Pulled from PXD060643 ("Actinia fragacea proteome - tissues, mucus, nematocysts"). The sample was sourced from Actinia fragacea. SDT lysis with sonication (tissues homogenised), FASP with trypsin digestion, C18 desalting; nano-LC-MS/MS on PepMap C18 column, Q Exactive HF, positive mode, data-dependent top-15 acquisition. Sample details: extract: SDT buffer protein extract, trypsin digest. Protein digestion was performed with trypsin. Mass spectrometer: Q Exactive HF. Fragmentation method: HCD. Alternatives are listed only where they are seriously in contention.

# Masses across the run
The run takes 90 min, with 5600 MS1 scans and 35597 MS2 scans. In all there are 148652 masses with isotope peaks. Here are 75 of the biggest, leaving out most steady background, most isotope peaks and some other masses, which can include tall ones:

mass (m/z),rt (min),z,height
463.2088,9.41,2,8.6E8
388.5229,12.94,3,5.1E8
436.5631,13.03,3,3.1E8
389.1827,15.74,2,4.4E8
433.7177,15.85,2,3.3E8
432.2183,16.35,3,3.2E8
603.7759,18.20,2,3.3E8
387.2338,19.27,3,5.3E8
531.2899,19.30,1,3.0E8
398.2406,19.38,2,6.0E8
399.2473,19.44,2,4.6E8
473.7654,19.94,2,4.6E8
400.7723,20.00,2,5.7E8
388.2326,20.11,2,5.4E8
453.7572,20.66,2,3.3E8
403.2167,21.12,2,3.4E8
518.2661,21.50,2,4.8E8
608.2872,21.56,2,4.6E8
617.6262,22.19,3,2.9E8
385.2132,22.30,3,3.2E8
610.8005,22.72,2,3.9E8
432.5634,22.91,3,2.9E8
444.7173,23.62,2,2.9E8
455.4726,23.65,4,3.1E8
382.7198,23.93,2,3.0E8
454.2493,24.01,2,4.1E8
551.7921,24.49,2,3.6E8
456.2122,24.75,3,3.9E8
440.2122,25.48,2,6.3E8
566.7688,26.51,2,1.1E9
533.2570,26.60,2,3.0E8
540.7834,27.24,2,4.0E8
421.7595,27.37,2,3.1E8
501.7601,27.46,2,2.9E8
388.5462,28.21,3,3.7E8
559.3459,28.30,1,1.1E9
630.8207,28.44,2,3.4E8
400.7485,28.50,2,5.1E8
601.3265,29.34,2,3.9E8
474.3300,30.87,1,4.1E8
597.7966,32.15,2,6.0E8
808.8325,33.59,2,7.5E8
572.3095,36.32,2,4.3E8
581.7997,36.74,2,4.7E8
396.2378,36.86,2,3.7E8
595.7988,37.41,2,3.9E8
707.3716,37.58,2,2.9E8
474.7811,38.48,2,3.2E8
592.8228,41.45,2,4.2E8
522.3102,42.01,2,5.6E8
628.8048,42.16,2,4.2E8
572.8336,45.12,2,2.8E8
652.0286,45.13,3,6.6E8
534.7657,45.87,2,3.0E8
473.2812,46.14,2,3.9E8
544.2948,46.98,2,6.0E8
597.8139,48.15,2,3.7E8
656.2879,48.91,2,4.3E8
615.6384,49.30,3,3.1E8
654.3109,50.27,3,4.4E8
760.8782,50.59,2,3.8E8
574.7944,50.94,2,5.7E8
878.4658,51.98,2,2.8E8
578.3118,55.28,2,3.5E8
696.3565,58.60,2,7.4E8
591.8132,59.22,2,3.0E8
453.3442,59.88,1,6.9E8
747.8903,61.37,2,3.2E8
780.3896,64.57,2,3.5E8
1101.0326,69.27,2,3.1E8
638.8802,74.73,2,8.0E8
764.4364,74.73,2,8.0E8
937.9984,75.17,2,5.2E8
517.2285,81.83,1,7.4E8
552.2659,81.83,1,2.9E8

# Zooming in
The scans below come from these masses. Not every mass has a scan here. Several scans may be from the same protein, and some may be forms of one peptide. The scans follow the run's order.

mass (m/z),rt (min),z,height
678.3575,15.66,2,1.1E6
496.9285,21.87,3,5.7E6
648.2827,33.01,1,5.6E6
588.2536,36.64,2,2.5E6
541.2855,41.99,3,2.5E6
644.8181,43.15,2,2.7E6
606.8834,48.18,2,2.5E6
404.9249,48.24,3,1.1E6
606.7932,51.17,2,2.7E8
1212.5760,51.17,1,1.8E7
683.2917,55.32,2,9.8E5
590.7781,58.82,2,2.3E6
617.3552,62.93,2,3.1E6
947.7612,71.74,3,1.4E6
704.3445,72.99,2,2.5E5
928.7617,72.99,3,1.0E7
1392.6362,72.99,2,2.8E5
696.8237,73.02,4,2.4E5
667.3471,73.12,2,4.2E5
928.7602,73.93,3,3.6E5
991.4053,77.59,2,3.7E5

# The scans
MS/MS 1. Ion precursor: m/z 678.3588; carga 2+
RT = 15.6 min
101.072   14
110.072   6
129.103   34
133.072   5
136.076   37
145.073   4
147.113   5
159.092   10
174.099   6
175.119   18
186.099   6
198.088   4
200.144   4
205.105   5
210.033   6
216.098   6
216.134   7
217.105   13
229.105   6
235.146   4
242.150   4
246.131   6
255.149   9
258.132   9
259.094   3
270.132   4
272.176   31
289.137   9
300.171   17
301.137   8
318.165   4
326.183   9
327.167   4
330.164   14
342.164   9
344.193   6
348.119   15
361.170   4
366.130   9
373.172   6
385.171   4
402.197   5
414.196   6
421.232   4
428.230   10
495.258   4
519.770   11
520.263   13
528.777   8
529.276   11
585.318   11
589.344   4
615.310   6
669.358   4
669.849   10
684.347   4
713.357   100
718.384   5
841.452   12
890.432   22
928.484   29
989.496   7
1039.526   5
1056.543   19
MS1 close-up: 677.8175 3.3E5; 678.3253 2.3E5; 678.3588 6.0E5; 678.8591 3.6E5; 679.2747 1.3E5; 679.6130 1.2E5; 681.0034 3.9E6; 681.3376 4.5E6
Putative IDs: no confident match

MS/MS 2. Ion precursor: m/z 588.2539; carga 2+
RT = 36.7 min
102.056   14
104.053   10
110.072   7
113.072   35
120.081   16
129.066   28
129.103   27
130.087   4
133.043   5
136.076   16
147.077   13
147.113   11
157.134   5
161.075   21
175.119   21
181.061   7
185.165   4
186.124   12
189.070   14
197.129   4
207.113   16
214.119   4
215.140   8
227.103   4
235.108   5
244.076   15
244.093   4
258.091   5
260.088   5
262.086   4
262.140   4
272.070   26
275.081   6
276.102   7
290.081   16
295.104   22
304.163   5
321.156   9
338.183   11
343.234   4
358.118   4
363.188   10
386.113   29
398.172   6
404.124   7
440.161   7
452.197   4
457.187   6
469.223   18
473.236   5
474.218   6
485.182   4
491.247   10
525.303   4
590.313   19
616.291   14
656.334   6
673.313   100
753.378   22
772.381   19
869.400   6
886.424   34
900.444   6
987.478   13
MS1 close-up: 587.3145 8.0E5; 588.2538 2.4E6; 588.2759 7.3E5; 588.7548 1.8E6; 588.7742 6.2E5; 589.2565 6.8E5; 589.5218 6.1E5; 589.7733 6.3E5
Putative IDs:
1. EC[+57.0215]NVGFMYR (0.99)
From: Metalloendopeptidase (LOC116308605, A0A6P8J4F4, Actinia tenebrosa)
Ion assignments: 102.056 (a1), 104.053 (immonium M), 120.081 (immonium F), 133.043 (immonium C(cam)), 136.076 (immonium Y), 175.119 (y1), 186.124 (internal NV-CO), 214.119 (internal NV), 262.086 (a2), 272.070 (b2-H2O), 275.081 (internal C[+57.0215]N), 290.081 (b2), 321.156 (y2-NH3), 338.183 (y2), 386.113 (b3-H2O), 404.124 (b3), 452.197 (y3-NH3), 469.223 (y3), 485.182 (b4-H2O), 616.291 (y4), 673.313 (y5), 772.381 (y6), 869.400 (y7-NH3), 886.424 (y7)
Probable second peptide in the scan: GMSFYVQTDK, charge 2, m/z 588.27; its peaks: 147.113 (y1), 189.070 (b2), 262.140 (y2), 276.102 (b3), 363.188 (y3), 491.247 (y4), 590.313 (y5), 753.378 (y6), 900.444 (y7), 987.478 (y8)

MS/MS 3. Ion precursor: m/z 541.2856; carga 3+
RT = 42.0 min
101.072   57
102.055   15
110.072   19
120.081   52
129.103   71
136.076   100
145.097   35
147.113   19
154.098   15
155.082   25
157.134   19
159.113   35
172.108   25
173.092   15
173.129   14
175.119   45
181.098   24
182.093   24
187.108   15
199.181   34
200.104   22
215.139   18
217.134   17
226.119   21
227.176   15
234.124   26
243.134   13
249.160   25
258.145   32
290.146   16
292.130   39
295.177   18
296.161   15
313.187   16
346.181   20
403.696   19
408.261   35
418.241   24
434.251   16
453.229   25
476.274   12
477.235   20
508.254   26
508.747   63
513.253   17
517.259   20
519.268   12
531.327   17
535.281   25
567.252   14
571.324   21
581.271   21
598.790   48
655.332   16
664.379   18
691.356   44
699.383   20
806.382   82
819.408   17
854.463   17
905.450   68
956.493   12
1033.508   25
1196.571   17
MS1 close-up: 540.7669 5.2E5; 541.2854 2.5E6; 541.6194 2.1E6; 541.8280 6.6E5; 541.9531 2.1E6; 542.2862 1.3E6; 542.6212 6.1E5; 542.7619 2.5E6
Putative IDs:
1. QALLYQVDC[+57.0215]LKDR (0.99)
From: Leucine-rich repeat flightless-interacting protein 2-like (LOC116294515, A0A6P8HS56, Actinia tenebrosa)
Ion assignments: 101.072 (a1), 136.076 (immonium Y), 172.108 (a2), 175.119 (y1), 182.093 (b2-H2O), 199.181 (internal LL-CO), 200.104 (b2), 227.176 (internal LL), 290.146 (y2), 292.130 (internal YQ), 295.177 (b3-H2O), 296.161 (b3-NH3), 313.187 (b3), 346.181 (y5^2), 403.696 (y6^2), 408.261 (b4-H2O), 418.241 (y3), 453.229 (y7^2), 508.254 (y8-H2O^2), 508.747 (y8-NH3^2), 517.259 (y8^2), 531.327 (y4), 535.281 (prec-H2O^3), 571.324 (b5-H2O), 598.790 (y9^2), 655.332 (y10^2), 691.356 (y5), 699.383 (b6-H2O), 806.382 (y6), 905.450 (y7), 1033.508 (y8), 1196.571 (y9)

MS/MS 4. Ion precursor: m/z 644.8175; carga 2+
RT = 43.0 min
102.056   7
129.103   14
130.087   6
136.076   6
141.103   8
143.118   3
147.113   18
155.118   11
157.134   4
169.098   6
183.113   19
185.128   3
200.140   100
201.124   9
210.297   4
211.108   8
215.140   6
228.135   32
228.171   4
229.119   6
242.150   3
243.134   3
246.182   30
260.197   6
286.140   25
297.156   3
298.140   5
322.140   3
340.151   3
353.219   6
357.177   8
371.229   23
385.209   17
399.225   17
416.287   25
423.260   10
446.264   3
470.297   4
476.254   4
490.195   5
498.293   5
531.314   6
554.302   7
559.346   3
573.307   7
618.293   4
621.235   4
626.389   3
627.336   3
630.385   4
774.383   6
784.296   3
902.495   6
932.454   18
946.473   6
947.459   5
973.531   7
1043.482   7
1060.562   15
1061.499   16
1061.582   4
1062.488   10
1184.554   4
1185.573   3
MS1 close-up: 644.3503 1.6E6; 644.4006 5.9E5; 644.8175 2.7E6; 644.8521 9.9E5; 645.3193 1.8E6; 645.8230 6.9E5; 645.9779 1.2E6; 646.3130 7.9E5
Putative IDs:
1. NLEGTGYMYIK (0.99)
From: Neural cell adhesion molecule 1-like (LOC116298478, A0A6P8ICQ8, Actinia tenebrosa)
Ion assignments: 102.056 (immonium E), 129.103 (y1-H2O), 130.087 (y1-NH3), 136.076 (immonium Y), 147.113 (y1), 200.140 (a2), 211.108 (b2-NH3), 228.135 (b2), 260.197 (y2), 322.140 (internal TGY), 340.151 (b3-NH3), 357.177 (b3), 423.260 (y3), 554.302 (y4), 774.383 (y6), 932.454 (y8), 1043.482 (y9-H2O), 1061.499 (y9)

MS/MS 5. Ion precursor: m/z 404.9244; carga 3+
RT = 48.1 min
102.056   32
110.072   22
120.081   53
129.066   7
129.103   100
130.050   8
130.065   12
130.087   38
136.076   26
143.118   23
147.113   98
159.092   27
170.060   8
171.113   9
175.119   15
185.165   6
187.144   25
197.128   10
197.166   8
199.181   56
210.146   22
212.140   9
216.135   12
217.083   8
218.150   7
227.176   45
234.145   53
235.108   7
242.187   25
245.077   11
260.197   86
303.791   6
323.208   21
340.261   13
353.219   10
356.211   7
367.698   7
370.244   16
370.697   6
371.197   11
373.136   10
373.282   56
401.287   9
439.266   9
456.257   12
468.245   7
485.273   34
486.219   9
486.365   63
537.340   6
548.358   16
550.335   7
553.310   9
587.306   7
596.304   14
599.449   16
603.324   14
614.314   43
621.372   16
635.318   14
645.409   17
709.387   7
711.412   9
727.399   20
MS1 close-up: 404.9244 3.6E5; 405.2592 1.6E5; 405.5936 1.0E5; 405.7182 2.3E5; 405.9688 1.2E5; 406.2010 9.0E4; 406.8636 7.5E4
Putative IDs:
1. KLQDELLILK (0.99)
From: Leucine-rich repeat flightless-interacting protein 2-like (LOC116294515, A0A6P8HS56, Actinia tenebrosa)
Ion assignments: 102.056 (immonium E), 129.103 (y1-H2O), 130.087 (y1-NH3), 147.113 (y1), 187.144 (y3^2), 199.181 (internal LL-CO), 217.083 (internal DE-CO), 227.176 (internal LL), 242.187 (b2), 245.077 (internal DE), 260.197 (y2), 340.261 (internal LLI), 353.219 (b3-NH3), 370.244 (b3), 373.136 (internal QDE), 373.282 (y3), 468.245 (b4-NH3), 485.273 (b4), 486.219 (internal LQDE), 486.365 (y4), 596.304 (b5-H2O), 599.449 (y5), 614.314 (b5), 709.387 (b6-H2O), 727.399 (b6)

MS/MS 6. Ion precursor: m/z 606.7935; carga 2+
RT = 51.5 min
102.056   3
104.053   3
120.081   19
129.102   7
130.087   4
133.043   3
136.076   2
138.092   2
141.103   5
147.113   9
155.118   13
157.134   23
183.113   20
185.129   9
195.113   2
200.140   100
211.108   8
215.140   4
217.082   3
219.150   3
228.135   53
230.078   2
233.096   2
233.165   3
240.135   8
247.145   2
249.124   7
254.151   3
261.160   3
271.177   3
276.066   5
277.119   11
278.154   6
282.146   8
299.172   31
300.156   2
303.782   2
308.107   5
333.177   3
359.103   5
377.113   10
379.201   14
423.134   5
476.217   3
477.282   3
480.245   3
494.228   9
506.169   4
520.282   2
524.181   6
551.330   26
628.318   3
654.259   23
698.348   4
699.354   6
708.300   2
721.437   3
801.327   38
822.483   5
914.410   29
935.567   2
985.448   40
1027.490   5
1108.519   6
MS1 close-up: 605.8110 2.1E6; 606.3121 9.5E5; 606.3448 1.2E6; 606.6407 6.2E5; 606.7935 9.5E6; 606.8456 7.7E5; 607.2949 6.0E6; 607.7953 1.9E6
Putative IDs:
1. NLALFC[+57.0215]DTMK (0.99)
From: Failed axon connections homolog (LOC116292858, A0A6P8HM51, Actinia tenebrosa)
Ion assignments: 104.053 (immonium M), 120.081 (immonium F), 129.102 (y1-H2O), 130.087 (y1-NH3), 133.043 (immonium C(cam)), 147.113 (y1), 157.134 (internal LA-CO), 185.129 (internal LA), 200.140 (a2), 211.108 (b2-NH3), 217.082 (internal DT), 228.135 (b2), 233.096 (internal TM), 233.165 (internal LF-CO), 261.160 (internal LF), 271.177 (a3), 276.066 (internal C[+57.0215]D), 278.154 (y2), 282.146 (b3-NH3), 299.172 (b3), 308.107 (internal FC[+57.0215]), 359.103 (internal C[+57.0215]DT-H2O), 377.113 (internal C[+57.0215]DT), 379.201 (y3), 423.134 (internal FC[+57.0215]D), 476.217 (y4-H2O), 494.228 (y4), 524.181 (internal FC[+57.0215]DT), 654.259 (y5), 801.327 (y6), 914.410 (y7), 985.448 (y8)

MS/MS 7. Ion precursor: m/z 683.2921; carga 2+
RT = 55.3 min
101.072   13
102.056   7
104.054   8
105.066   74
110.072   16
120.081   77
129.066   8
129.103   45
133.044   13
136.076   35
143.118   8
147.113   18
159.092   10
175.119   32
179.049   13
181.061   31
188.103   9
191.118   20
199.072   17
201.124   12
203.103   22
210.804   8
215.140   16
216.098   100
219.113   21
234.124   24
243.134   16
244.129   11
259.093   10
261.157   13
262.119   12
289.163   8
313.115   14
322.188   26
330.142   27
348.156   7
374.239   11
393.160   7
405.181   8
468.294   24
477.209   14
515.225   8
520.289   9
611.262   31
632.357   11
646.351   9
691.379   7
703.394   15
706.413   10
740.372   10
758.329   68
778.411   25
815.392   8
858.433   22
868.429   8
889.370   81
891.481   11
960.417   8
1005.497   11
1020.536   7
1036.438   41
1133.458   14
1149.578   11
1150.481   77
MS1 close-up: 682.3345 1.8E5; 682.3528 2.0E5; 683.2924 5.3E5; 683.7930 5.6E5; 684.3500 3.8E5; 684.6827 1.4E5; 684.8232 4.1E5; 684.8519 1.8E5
Putative IDs:
1. SQNFMFC[+57.0215]EFR (0.99)
From: N-acetylglucosamine-6-sulfatase-like (LOC116287356, A0A6P8H2R4, Actinia tenebrosa)
Ion assignments: 101.072 (immonium Q), 102.056 (immonium E), 104.054 (immonium M), 120.081 (immonium F), 133.044 (immonium C(cam)), 175.119 (y1), 188.103 (a2), 199.072 (b2-NH3), 216.098 (b2), 234.124 (internal NF-CO), 262.119 (internal NF), 313.115 (b3-NH3), 322.188 (y2), 330.142 (b3), 393.160 (internal NFM), 477.209 (b4), 611.262 (y4), 758.329 (y5), 889.370 (y6), 1036.438 (y7), 1133.458 (y8-NH3), 1150.481 (y8)

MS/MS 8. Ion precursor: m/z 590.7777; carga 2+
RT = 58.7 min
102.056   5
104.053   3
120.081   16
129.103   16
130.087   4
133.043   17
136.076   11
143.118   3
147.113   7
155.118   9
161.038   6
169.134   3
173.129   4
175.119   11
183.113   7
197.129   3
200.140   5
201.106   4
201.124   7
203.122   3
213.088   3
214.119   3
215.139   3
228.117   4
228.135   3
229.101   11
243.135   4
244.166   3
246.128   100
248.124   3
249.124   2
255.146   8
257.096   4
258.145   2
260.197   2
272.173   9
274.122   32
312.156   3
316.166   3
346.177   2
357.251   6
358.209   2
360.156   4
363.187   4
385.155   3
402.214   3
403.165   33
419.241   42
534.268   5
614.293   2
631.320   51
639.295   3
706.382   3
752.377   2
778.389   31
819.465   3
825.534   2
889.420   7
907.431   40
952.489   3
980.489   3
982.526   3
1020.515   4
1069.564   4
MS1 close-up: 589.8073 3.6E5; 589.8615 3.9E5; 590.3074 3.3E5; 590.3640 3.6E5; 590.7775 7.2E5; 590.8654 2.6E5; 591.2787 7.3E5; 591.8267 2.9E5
Putative IDs: not identified

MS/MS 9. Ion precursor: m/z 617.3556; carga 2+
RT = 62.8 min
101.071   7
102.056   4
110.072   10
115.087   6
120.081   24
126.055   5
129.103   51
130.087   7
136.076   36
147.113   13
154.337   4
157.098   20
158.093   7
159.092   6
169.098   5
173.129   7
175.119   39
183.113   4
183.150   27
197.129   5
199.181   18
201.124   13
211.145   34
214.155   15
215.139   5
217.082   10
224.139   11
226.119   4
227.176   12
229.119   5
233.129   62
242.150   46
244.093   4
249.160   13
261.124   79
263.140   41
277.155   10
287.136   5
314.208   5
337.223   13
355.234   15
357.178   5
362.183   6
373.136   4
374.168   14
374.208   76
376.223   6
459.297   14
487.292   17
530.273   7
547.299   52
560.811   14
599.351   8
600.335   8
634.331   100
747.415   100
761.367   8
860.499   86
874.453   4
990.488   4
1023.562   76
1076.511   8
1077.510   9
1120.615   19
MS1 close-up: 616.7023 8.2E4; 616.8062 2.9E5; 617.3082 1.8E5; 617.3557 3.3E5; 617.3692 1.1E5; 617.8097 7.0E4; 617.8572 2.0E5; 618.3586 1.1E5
Putative IDs:
1. IPYLISPAFGR (0.99)
From: Metalloendopeptidase (LOC116308605, A0A6P8J4F4, Actinia tenebrosa)
Ion assignments: 120.081 (immonium F), 136.076 (immonium Y), 158.093 (y1-NH3), 169.098 (internal PA), 173.129 (internal IS-CO), 175.119 (y1), 183.113 (internal IS-H2O), 183.150 (a2), 199.181 (internal LI-CO), 201.124 (internal IS), 211.145 (b2), 227.176 (internal LI), 233.129 (internal PY-CO), 249.160 (internal YL-CO), 261.124 (internal PY), 277.155 (internal YL), 314.208 (internal LIS), 362.183 (y3-NH3), 374.208 (b3), 459.297 (a4), 487.292 (b4), 530.273 (y5-NH3), 547.299 (y5), 560.811 (y10^2), 634.331 (y6), 747.415 (y7), 860.499 (y8), 1023.562 (y9), 1120.615 (y10)

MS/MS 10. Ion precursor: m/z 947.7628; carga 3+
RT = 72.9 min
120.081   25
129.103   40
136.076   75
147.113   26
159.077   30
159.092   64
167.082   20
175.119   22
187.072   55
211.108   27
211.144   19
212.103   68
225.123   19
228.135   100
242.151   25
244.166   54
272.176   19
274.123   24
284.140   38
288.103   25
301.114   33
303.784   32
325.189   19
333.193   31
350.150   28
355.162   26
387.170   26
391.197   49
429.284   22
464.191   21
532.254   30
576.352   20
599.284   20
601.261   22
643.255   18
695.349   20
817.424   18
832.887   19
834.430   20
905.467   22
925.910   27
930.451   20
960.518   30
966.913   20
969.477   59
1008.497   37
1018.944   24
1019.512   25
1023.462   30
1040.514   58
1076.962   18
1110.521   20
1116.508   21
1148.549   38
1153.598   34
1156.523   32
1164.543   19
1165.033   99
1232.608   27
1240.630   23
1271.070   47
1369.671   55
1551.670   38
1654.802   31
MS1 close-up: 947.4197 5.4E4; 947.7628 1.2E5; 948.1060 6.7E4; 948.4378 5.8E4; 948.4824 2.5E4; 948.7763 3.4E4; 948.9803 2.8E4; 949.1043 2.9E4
Putative IDs:
1. LNYWLDWGEIC[+57.0215]NEENAEEFK[+57.0215]PK (0.75)
From: Failed axon connections homolog (LOC116292858, A0A6P8HM51, Actinia tenebrosa), if the peptide is right
Ion assignments: 120.081 (immonium F), 129.103 (y1-H2O), 136.076 (immonium Y), 147.113 (y1), 159.092 (immonium W), 211.108 (b2-NH3), 228.135 (b2), 244.166 (y2), 391.197 (b3), 429.284 (y3), 464.191 (internal NYW), 576.352 (y4), 817.424 (y6-NH3), 832.887 (y13^2), 834.430 (y6), 905.467 (y7), 925.910 (y15^2), 1018.944 (y16^2), 1019.512 (y8), 1148.549 (y9), 1551.670 (y12)

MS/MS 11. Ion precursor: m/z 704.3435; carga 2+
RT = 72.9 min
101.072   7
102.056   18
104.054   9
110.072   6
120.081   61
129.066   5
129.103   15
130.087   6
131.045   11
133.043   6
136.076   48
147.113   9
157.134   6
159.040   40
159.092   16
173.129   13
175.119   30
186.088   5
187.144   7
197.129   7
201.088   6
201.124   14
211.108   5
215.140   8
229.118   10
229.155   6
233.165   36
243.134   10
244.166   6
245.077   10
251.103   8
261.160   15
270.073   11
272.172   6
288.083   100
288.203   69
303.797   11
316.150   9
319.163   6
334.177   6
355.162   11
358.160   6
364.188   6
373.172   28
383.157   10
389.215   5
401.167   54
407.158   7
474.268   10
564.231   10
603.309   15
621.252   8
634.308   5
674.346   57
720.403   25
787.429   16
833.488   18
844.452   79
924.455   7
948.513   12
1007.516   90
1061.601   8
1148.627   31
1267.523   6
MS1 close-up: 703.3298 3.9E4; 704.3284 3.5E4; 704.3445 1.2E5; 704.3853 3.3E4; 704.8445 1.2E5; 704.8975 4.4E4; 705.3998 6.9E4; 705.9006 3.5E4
Putative IDs:
1. [+43.0058]-DEIYGIAEADLR (0.85)
From: Failed axon connections homolog (LOC116292858, A0A6P8HM51, Actinia tenebrosa)
Ion assignments: 102.056 (immonium E), 131.045 (a1), 136.076 (immonium Y), 159.040 (b1), 175.119 (y1), 201.088 (internal AE), 201.124 (internal DL-CO), 215.140 (internal EI-CO), 229.118 (internal DL), 243.134 (internal EI), 270.073 (b2-H2O), 288.083 (b2), 288.203 (y2), 334.177 (internal IYG), 373.172 (a3), 383.157 (b3-H2O), 401.167 (b3), 474.268 (y4), 564.231 (b4), 603.309 (y5), 621.252 (b5), 674.346 (y6), 787.429 (y7), 844.452 (y8), 1007.516 (y9)

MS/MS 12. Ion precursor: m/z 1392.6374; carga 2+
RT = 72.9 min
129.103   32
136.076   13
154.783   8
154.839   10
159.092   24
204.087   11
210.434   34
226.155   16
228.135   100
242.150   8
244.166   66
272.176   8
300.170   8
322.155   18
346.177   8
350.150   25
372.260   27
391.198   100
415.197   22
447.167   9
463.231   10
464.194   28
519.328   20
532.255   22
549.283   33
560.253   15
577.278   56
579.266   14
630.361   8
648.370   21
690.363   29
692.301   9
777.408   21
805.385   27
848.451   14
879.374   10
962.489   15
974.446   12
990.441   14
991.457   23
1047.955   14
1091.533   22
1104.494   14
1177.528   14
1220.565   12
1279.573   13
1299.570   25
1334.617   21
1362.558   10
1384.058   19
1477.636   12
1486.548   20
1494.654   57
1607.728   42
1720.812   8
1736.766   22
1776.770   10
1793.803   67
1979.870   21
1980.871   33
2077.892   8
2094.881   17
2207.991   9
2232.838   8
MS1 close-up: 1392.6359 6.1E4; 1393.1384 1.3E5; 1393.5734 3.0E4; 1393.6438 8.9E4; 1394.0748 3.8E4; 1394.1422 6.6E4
Putative IDs:
1. LNYWLDWGEIC[+57.0215]NEENAEEFKPK (0.99)
From: Failed axon connections homolog (LOC116292858, A0A6P8HM51, Actinia tenebrosa)
Ion assignments: 129.103 (y1-H2O), 136.076 (immonium Y), 159.092 (immonium W), 226.155 (y2-H2O), 228.135 (b2), 244.166 (y2), 272.176 (internal WL-CO), 300.170 (internal WL), 322.155 (internal YW-CO), 350.150 (internal YW), 372.260 (y3), 391.198 (b3), 415.197 (internal WLD), 463.231 (internal YWL), 464.194 (internal NYW), 519.328 (y4), 549.283 (a4), 560.253 (b4-NH3), 577.278 (b4), 630.361 (y5-H2O), 648.370 (y5), 690.363 (b5), 777.408 (y6), 805.385 (b6), 848.451 (y7), 962.489 (y8), 974.446 (b7-NH3), 990.441 (y16^2), 991.457 (b7), 1047.955 (y17^2), 1091.533 (y9), 1104.494 (y18^2), 1177.528 (b9), 1220.565 (y10), 1334.617 (y11), 1477.636 (y12-NH3), 1494.654 (y12), 1607.728 (y13), 1736.766 (y14), 1776.770 (y15-NH3), 1793.803 (y15), 1979.870 (y16), 1980.871 (y16 iso1), 2077.892 (y17-NH3), 2094.881 (y17), 2207.991 (y18)

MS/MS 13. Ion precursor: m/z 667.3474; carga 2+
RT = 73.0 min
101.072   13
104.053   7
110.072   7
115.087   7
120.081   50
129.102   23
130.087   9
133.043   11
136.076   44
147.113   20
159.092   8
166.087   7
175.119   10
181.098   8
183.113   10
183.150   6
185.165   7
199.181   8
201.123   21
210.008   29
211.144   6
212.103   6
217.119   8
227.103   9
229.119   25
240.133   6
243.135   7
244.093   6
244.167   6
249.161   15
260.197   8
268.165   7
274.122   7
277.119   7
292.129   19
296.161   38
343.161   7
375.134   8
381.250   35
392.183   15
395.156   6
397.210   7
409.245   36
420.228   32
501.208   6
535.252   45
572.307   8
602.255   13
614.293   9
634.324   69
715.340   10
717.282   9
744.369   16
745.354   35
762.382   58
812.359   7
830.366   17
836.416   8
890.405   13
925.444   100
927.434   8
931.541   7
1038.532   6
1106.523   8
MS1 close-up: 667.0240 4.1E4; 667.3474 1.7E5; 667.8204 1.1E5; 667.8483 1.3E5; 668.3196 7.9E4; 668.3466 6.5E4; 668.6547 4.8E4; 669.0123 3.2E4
Putative IDs:
1. [-17.0265]-QALLYQVDC[+57.0215]LK (0.99)
From: Leucine-rich repeat flightless-interacting protein 2-like (LOC116294515, A0A6P8HS56, Actinia tenebrosa)
Ion assignments: 101.072 (immonium Q), 129.102 (y1-H2O), 130.087 (y1-NH3), 133.043 (immonium C(cam)), 136.076 (immonium Y), 147.113 (y1), 260.197 (y2), 268.165 (a3), 274.122 (internal C[+57.0215]L), 292.129 (internal YQ), 296.161 (b3), 343.161 (internal QVD), 375.134 (internal VDC[+57.0215]), 381.250 (a4), 409.245 (b4), 420.228 (y3), 535.252 (y4), 572.307 (b5), 634.324 (y5), 744.369 (y6-H2O), 745.354 (y6-NH3), 762.382 (y6), 925.444 (y7), 1038.532 (y8)

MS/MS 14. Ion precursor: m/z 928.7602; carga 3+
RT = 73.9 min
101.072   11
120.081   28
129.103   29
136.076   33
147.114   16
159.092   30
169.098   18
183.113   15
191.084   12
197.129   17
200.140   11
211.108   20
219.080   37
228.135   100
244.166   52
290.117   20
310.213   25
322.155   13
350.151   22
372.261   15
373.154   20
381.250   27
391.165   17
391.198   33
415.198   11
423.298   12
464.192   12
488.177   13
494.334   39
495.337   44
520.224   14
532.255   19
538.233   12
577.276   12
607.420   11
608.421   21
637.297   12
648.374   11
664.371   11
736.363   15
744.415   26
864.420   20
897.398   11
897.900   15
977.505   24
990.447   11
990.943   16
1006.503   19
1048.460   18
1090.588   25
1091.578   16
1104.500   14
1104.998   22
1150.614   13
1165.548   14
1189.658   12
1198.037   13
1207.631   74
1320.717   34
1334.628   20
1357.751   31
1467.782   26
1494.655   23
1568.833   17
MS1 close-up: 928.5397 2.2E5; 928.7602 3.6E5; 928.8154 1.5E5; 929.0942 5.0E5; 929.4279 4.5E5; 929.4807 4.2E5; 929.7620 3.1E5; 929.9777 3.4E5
Same neutral mass as scan 12, in a different charge state. Shared peaks include scan 12's b4, y2, y3, y5, y11, y12, y16^2 and y18^2.
Putative IDs:
1. LNYWLDWGEIC[+57.0215]NEENAEEFKPK (0.99)
From: Failed axon connections homolog (LOC116292858, A0A6P8HM51, Actinia tenebrosa)
Ion assignments: 120.081 (immonium F), 129.103 (y1-H2O), 136.076 (immonium Y), 147.114 (y1), 159.092 (immonium W), 200.140 (a2), 211.108 (b2-NH3), 228.135 (b2), 244.166 (y2), 372.261 (y3), 373.154 (internal WGE), 391.198 (b3), 415.198 (internal WLD), 464.192 (internal NYW), 488.177 (internal DWGE), 577.276 (b4), 648.374 (y5), 897.398 (y15^2), 897.900 (y15^2 iso1), 990.447 (y16^2), 990.943 (y16^2 iso1), 1104.500 (y18^2), 1104.998 (y18^2 iso1), 1334.628 (y11), 1494.655 (y12)

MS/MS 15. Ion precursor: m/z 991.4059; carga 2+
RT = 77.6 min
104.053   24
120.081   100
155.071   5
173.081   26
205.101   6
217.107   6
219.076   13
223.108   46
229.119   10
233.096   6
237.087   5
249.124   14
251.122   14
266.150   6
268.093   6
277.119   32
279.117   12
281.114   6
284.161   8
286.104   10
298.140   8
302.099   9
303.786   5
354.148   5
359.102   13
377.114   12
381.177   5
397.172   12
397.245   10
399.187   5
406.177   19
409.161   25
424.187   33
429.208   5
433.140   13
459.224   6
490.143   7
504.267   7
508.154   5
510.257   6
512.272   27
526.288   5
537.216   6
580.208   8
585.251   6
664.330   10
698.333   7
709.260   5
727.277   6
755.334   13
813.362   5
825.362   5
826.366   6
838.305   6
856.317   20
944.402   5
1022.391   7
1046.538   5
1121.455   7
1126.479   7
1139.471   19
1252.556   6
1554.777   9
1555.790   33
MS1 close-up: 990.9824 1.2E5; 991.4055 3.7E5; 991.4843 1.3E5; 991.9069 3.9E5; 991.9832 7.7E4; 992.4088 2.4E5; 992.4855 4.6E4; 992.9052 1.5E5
Putative IDs:
1. EFFMDGEPSVIDC[+57.0215]TMFG (0.99)
From: Failed axon connections homolog (LOC116292858, A0A6P8HM51, Actinia tenebrosa)
Ion assignments: 104.053 (immonium M), 120.081 (immonium F), 205.101 (internal TM-CO), 223.108 (y2), 229.119 (internal ID), 233.096 (internal TM), 249.124 (a2), 251.122 (internal FM-CO), 266.150 (internal PSV-H2O), 277.119 (b2), 279.117 (internal FM), 284.161 (internal PSV), 302.099 (internal DGE), 354.148 (y3), 359.102 (internal DC[+57.0215]T-H2O), 377.114 (internal DC[+57.0215]T), 397.245 (internal PSVI), 406.177 (b3-H2O), 424.187 (b3), 433.140 (internal MDGE), 508.154 (internal DC[+57.0215]TM), 512.272 (internal PSVID), 537.216 (b4-H2O), 709.260 (b6-H2O), 727.277 (b6), 838.305 (b7-H2O), 856.317 (b7), 1022.391 (b9-H2O), 1121.455 (b10-H2O), 1139.471 (b10), 1252.556 (b11)

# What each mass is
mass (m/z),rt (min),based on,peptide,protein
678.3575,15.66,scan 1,no label,-
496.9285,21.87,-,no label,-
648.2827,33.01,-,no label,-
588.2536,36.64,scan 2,EC[+57.0215]NVGFMYR,Metalloendopeptidase (A0A6P8J4F4)
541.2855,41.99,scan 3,QALLYQVDC[+57.0215]LKDR,Leucine-rich repeat flightless-interacting protein 2-like (A0A6P8HS56)
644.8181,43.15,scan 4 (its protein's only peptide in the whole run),NLEGTGYMYIK,Neural cell adhesion molecule 1-like (A0A6P8ICQ8) (rests on one peptide)
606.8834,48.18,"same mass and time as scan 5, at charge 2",KLQDELLILK,Leucine-rich repeat flightless-interacting protein 2-like (A0A6P8HS56)
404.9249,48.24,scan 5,KLQDELLILK,Leucine-rich repeat flightless-interacting protein 2-like (A0A6P8HS56)
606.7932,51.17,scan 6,NLALFC[+57.0215]DTMK,Failed axon connections homolog (A0A6P8HM51)
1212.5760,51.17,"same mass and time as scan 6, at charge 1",NLALFC[+57.0215]DTMK,Failed axon connections homolog (A0A6P8HM51)
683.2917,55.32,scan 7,SQNFMFC[+57.0215]EFR,N-acetylglucosamine-6-sulfatase-like (A0A6P8H2R4)
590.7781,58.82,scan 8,no label,-
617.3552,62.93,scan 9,IPYLISPAFGR,Metalloendopeptidase (A0A6P8J4F4)
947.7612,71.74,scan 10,LNYWLDWGEIC[+57.0215]NEENAEEFK[+57.0215]PK (uncertain),"Failed axon connections homolog (A0A6P8HM51), if the peptide is right"
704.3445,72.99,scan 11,[+43.0058]-DEIYGIAEADLR,Failed axon connections homolog (A0A6P8HM51)
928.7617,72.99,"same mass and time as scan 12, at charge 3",LNYWLDWGEIC[+57.0215]NEENAEEFKPK,Failed axon connections homolog (A0A6P8HM51)
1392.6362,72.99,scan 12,LNYWLDWGEIC[+57.0215]NEENAEEFKPK,Failed axon connections homolog (A0A6P8HM51)
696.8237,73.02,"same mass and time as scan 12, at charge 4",LNYWLDWGEIC[+57.0215]NEENAEEFKPK,Failed axon connections homolog (A0A6P8HM51)
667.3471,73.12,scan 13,[-17.0265]-QALLYQVDC[+57.0215]LK,Leucine-rich repeat flightless-interacting protein 2-like (A0A6P8HS56)
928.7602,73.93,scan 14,LNYWLDWGEIC[+57.0215]NEENAEEFKPK,Failed axon connections homolog (A0A6P8HM51)
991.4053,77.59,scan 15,EFFMDGEPSVIDC[+57.0215]TMFG,Failed axon connections homolog (A0A6P8HM51)

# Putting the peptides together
- Scans 2 and 9: 2 peptides of Metalloendopeptidase (LOC116308605, A0A6P8J4F4, Actinia tenebrosa). These scans cover residues 47-57 and 380-388 of its 553 residues.
- Scans 3, 5 and 13: 3 peptides of Leucine-rich repeat flightless-interacting protein 2-like (LOC116294515, A0A6P8HS56, Actinia tenebrosa). These scans cover residues 134-146 and 265-274 of its 386 residues.
- Scans 6, 11, 12, 14 and 15: 4 peptides of Failed axon connections homolog (LOC116292858, A0A6P8HM51, Actinia tenebrosa). These scans cover residues 218-229, 239-255 and 279-310 of its 402 residues. Scan 10 may belong here too.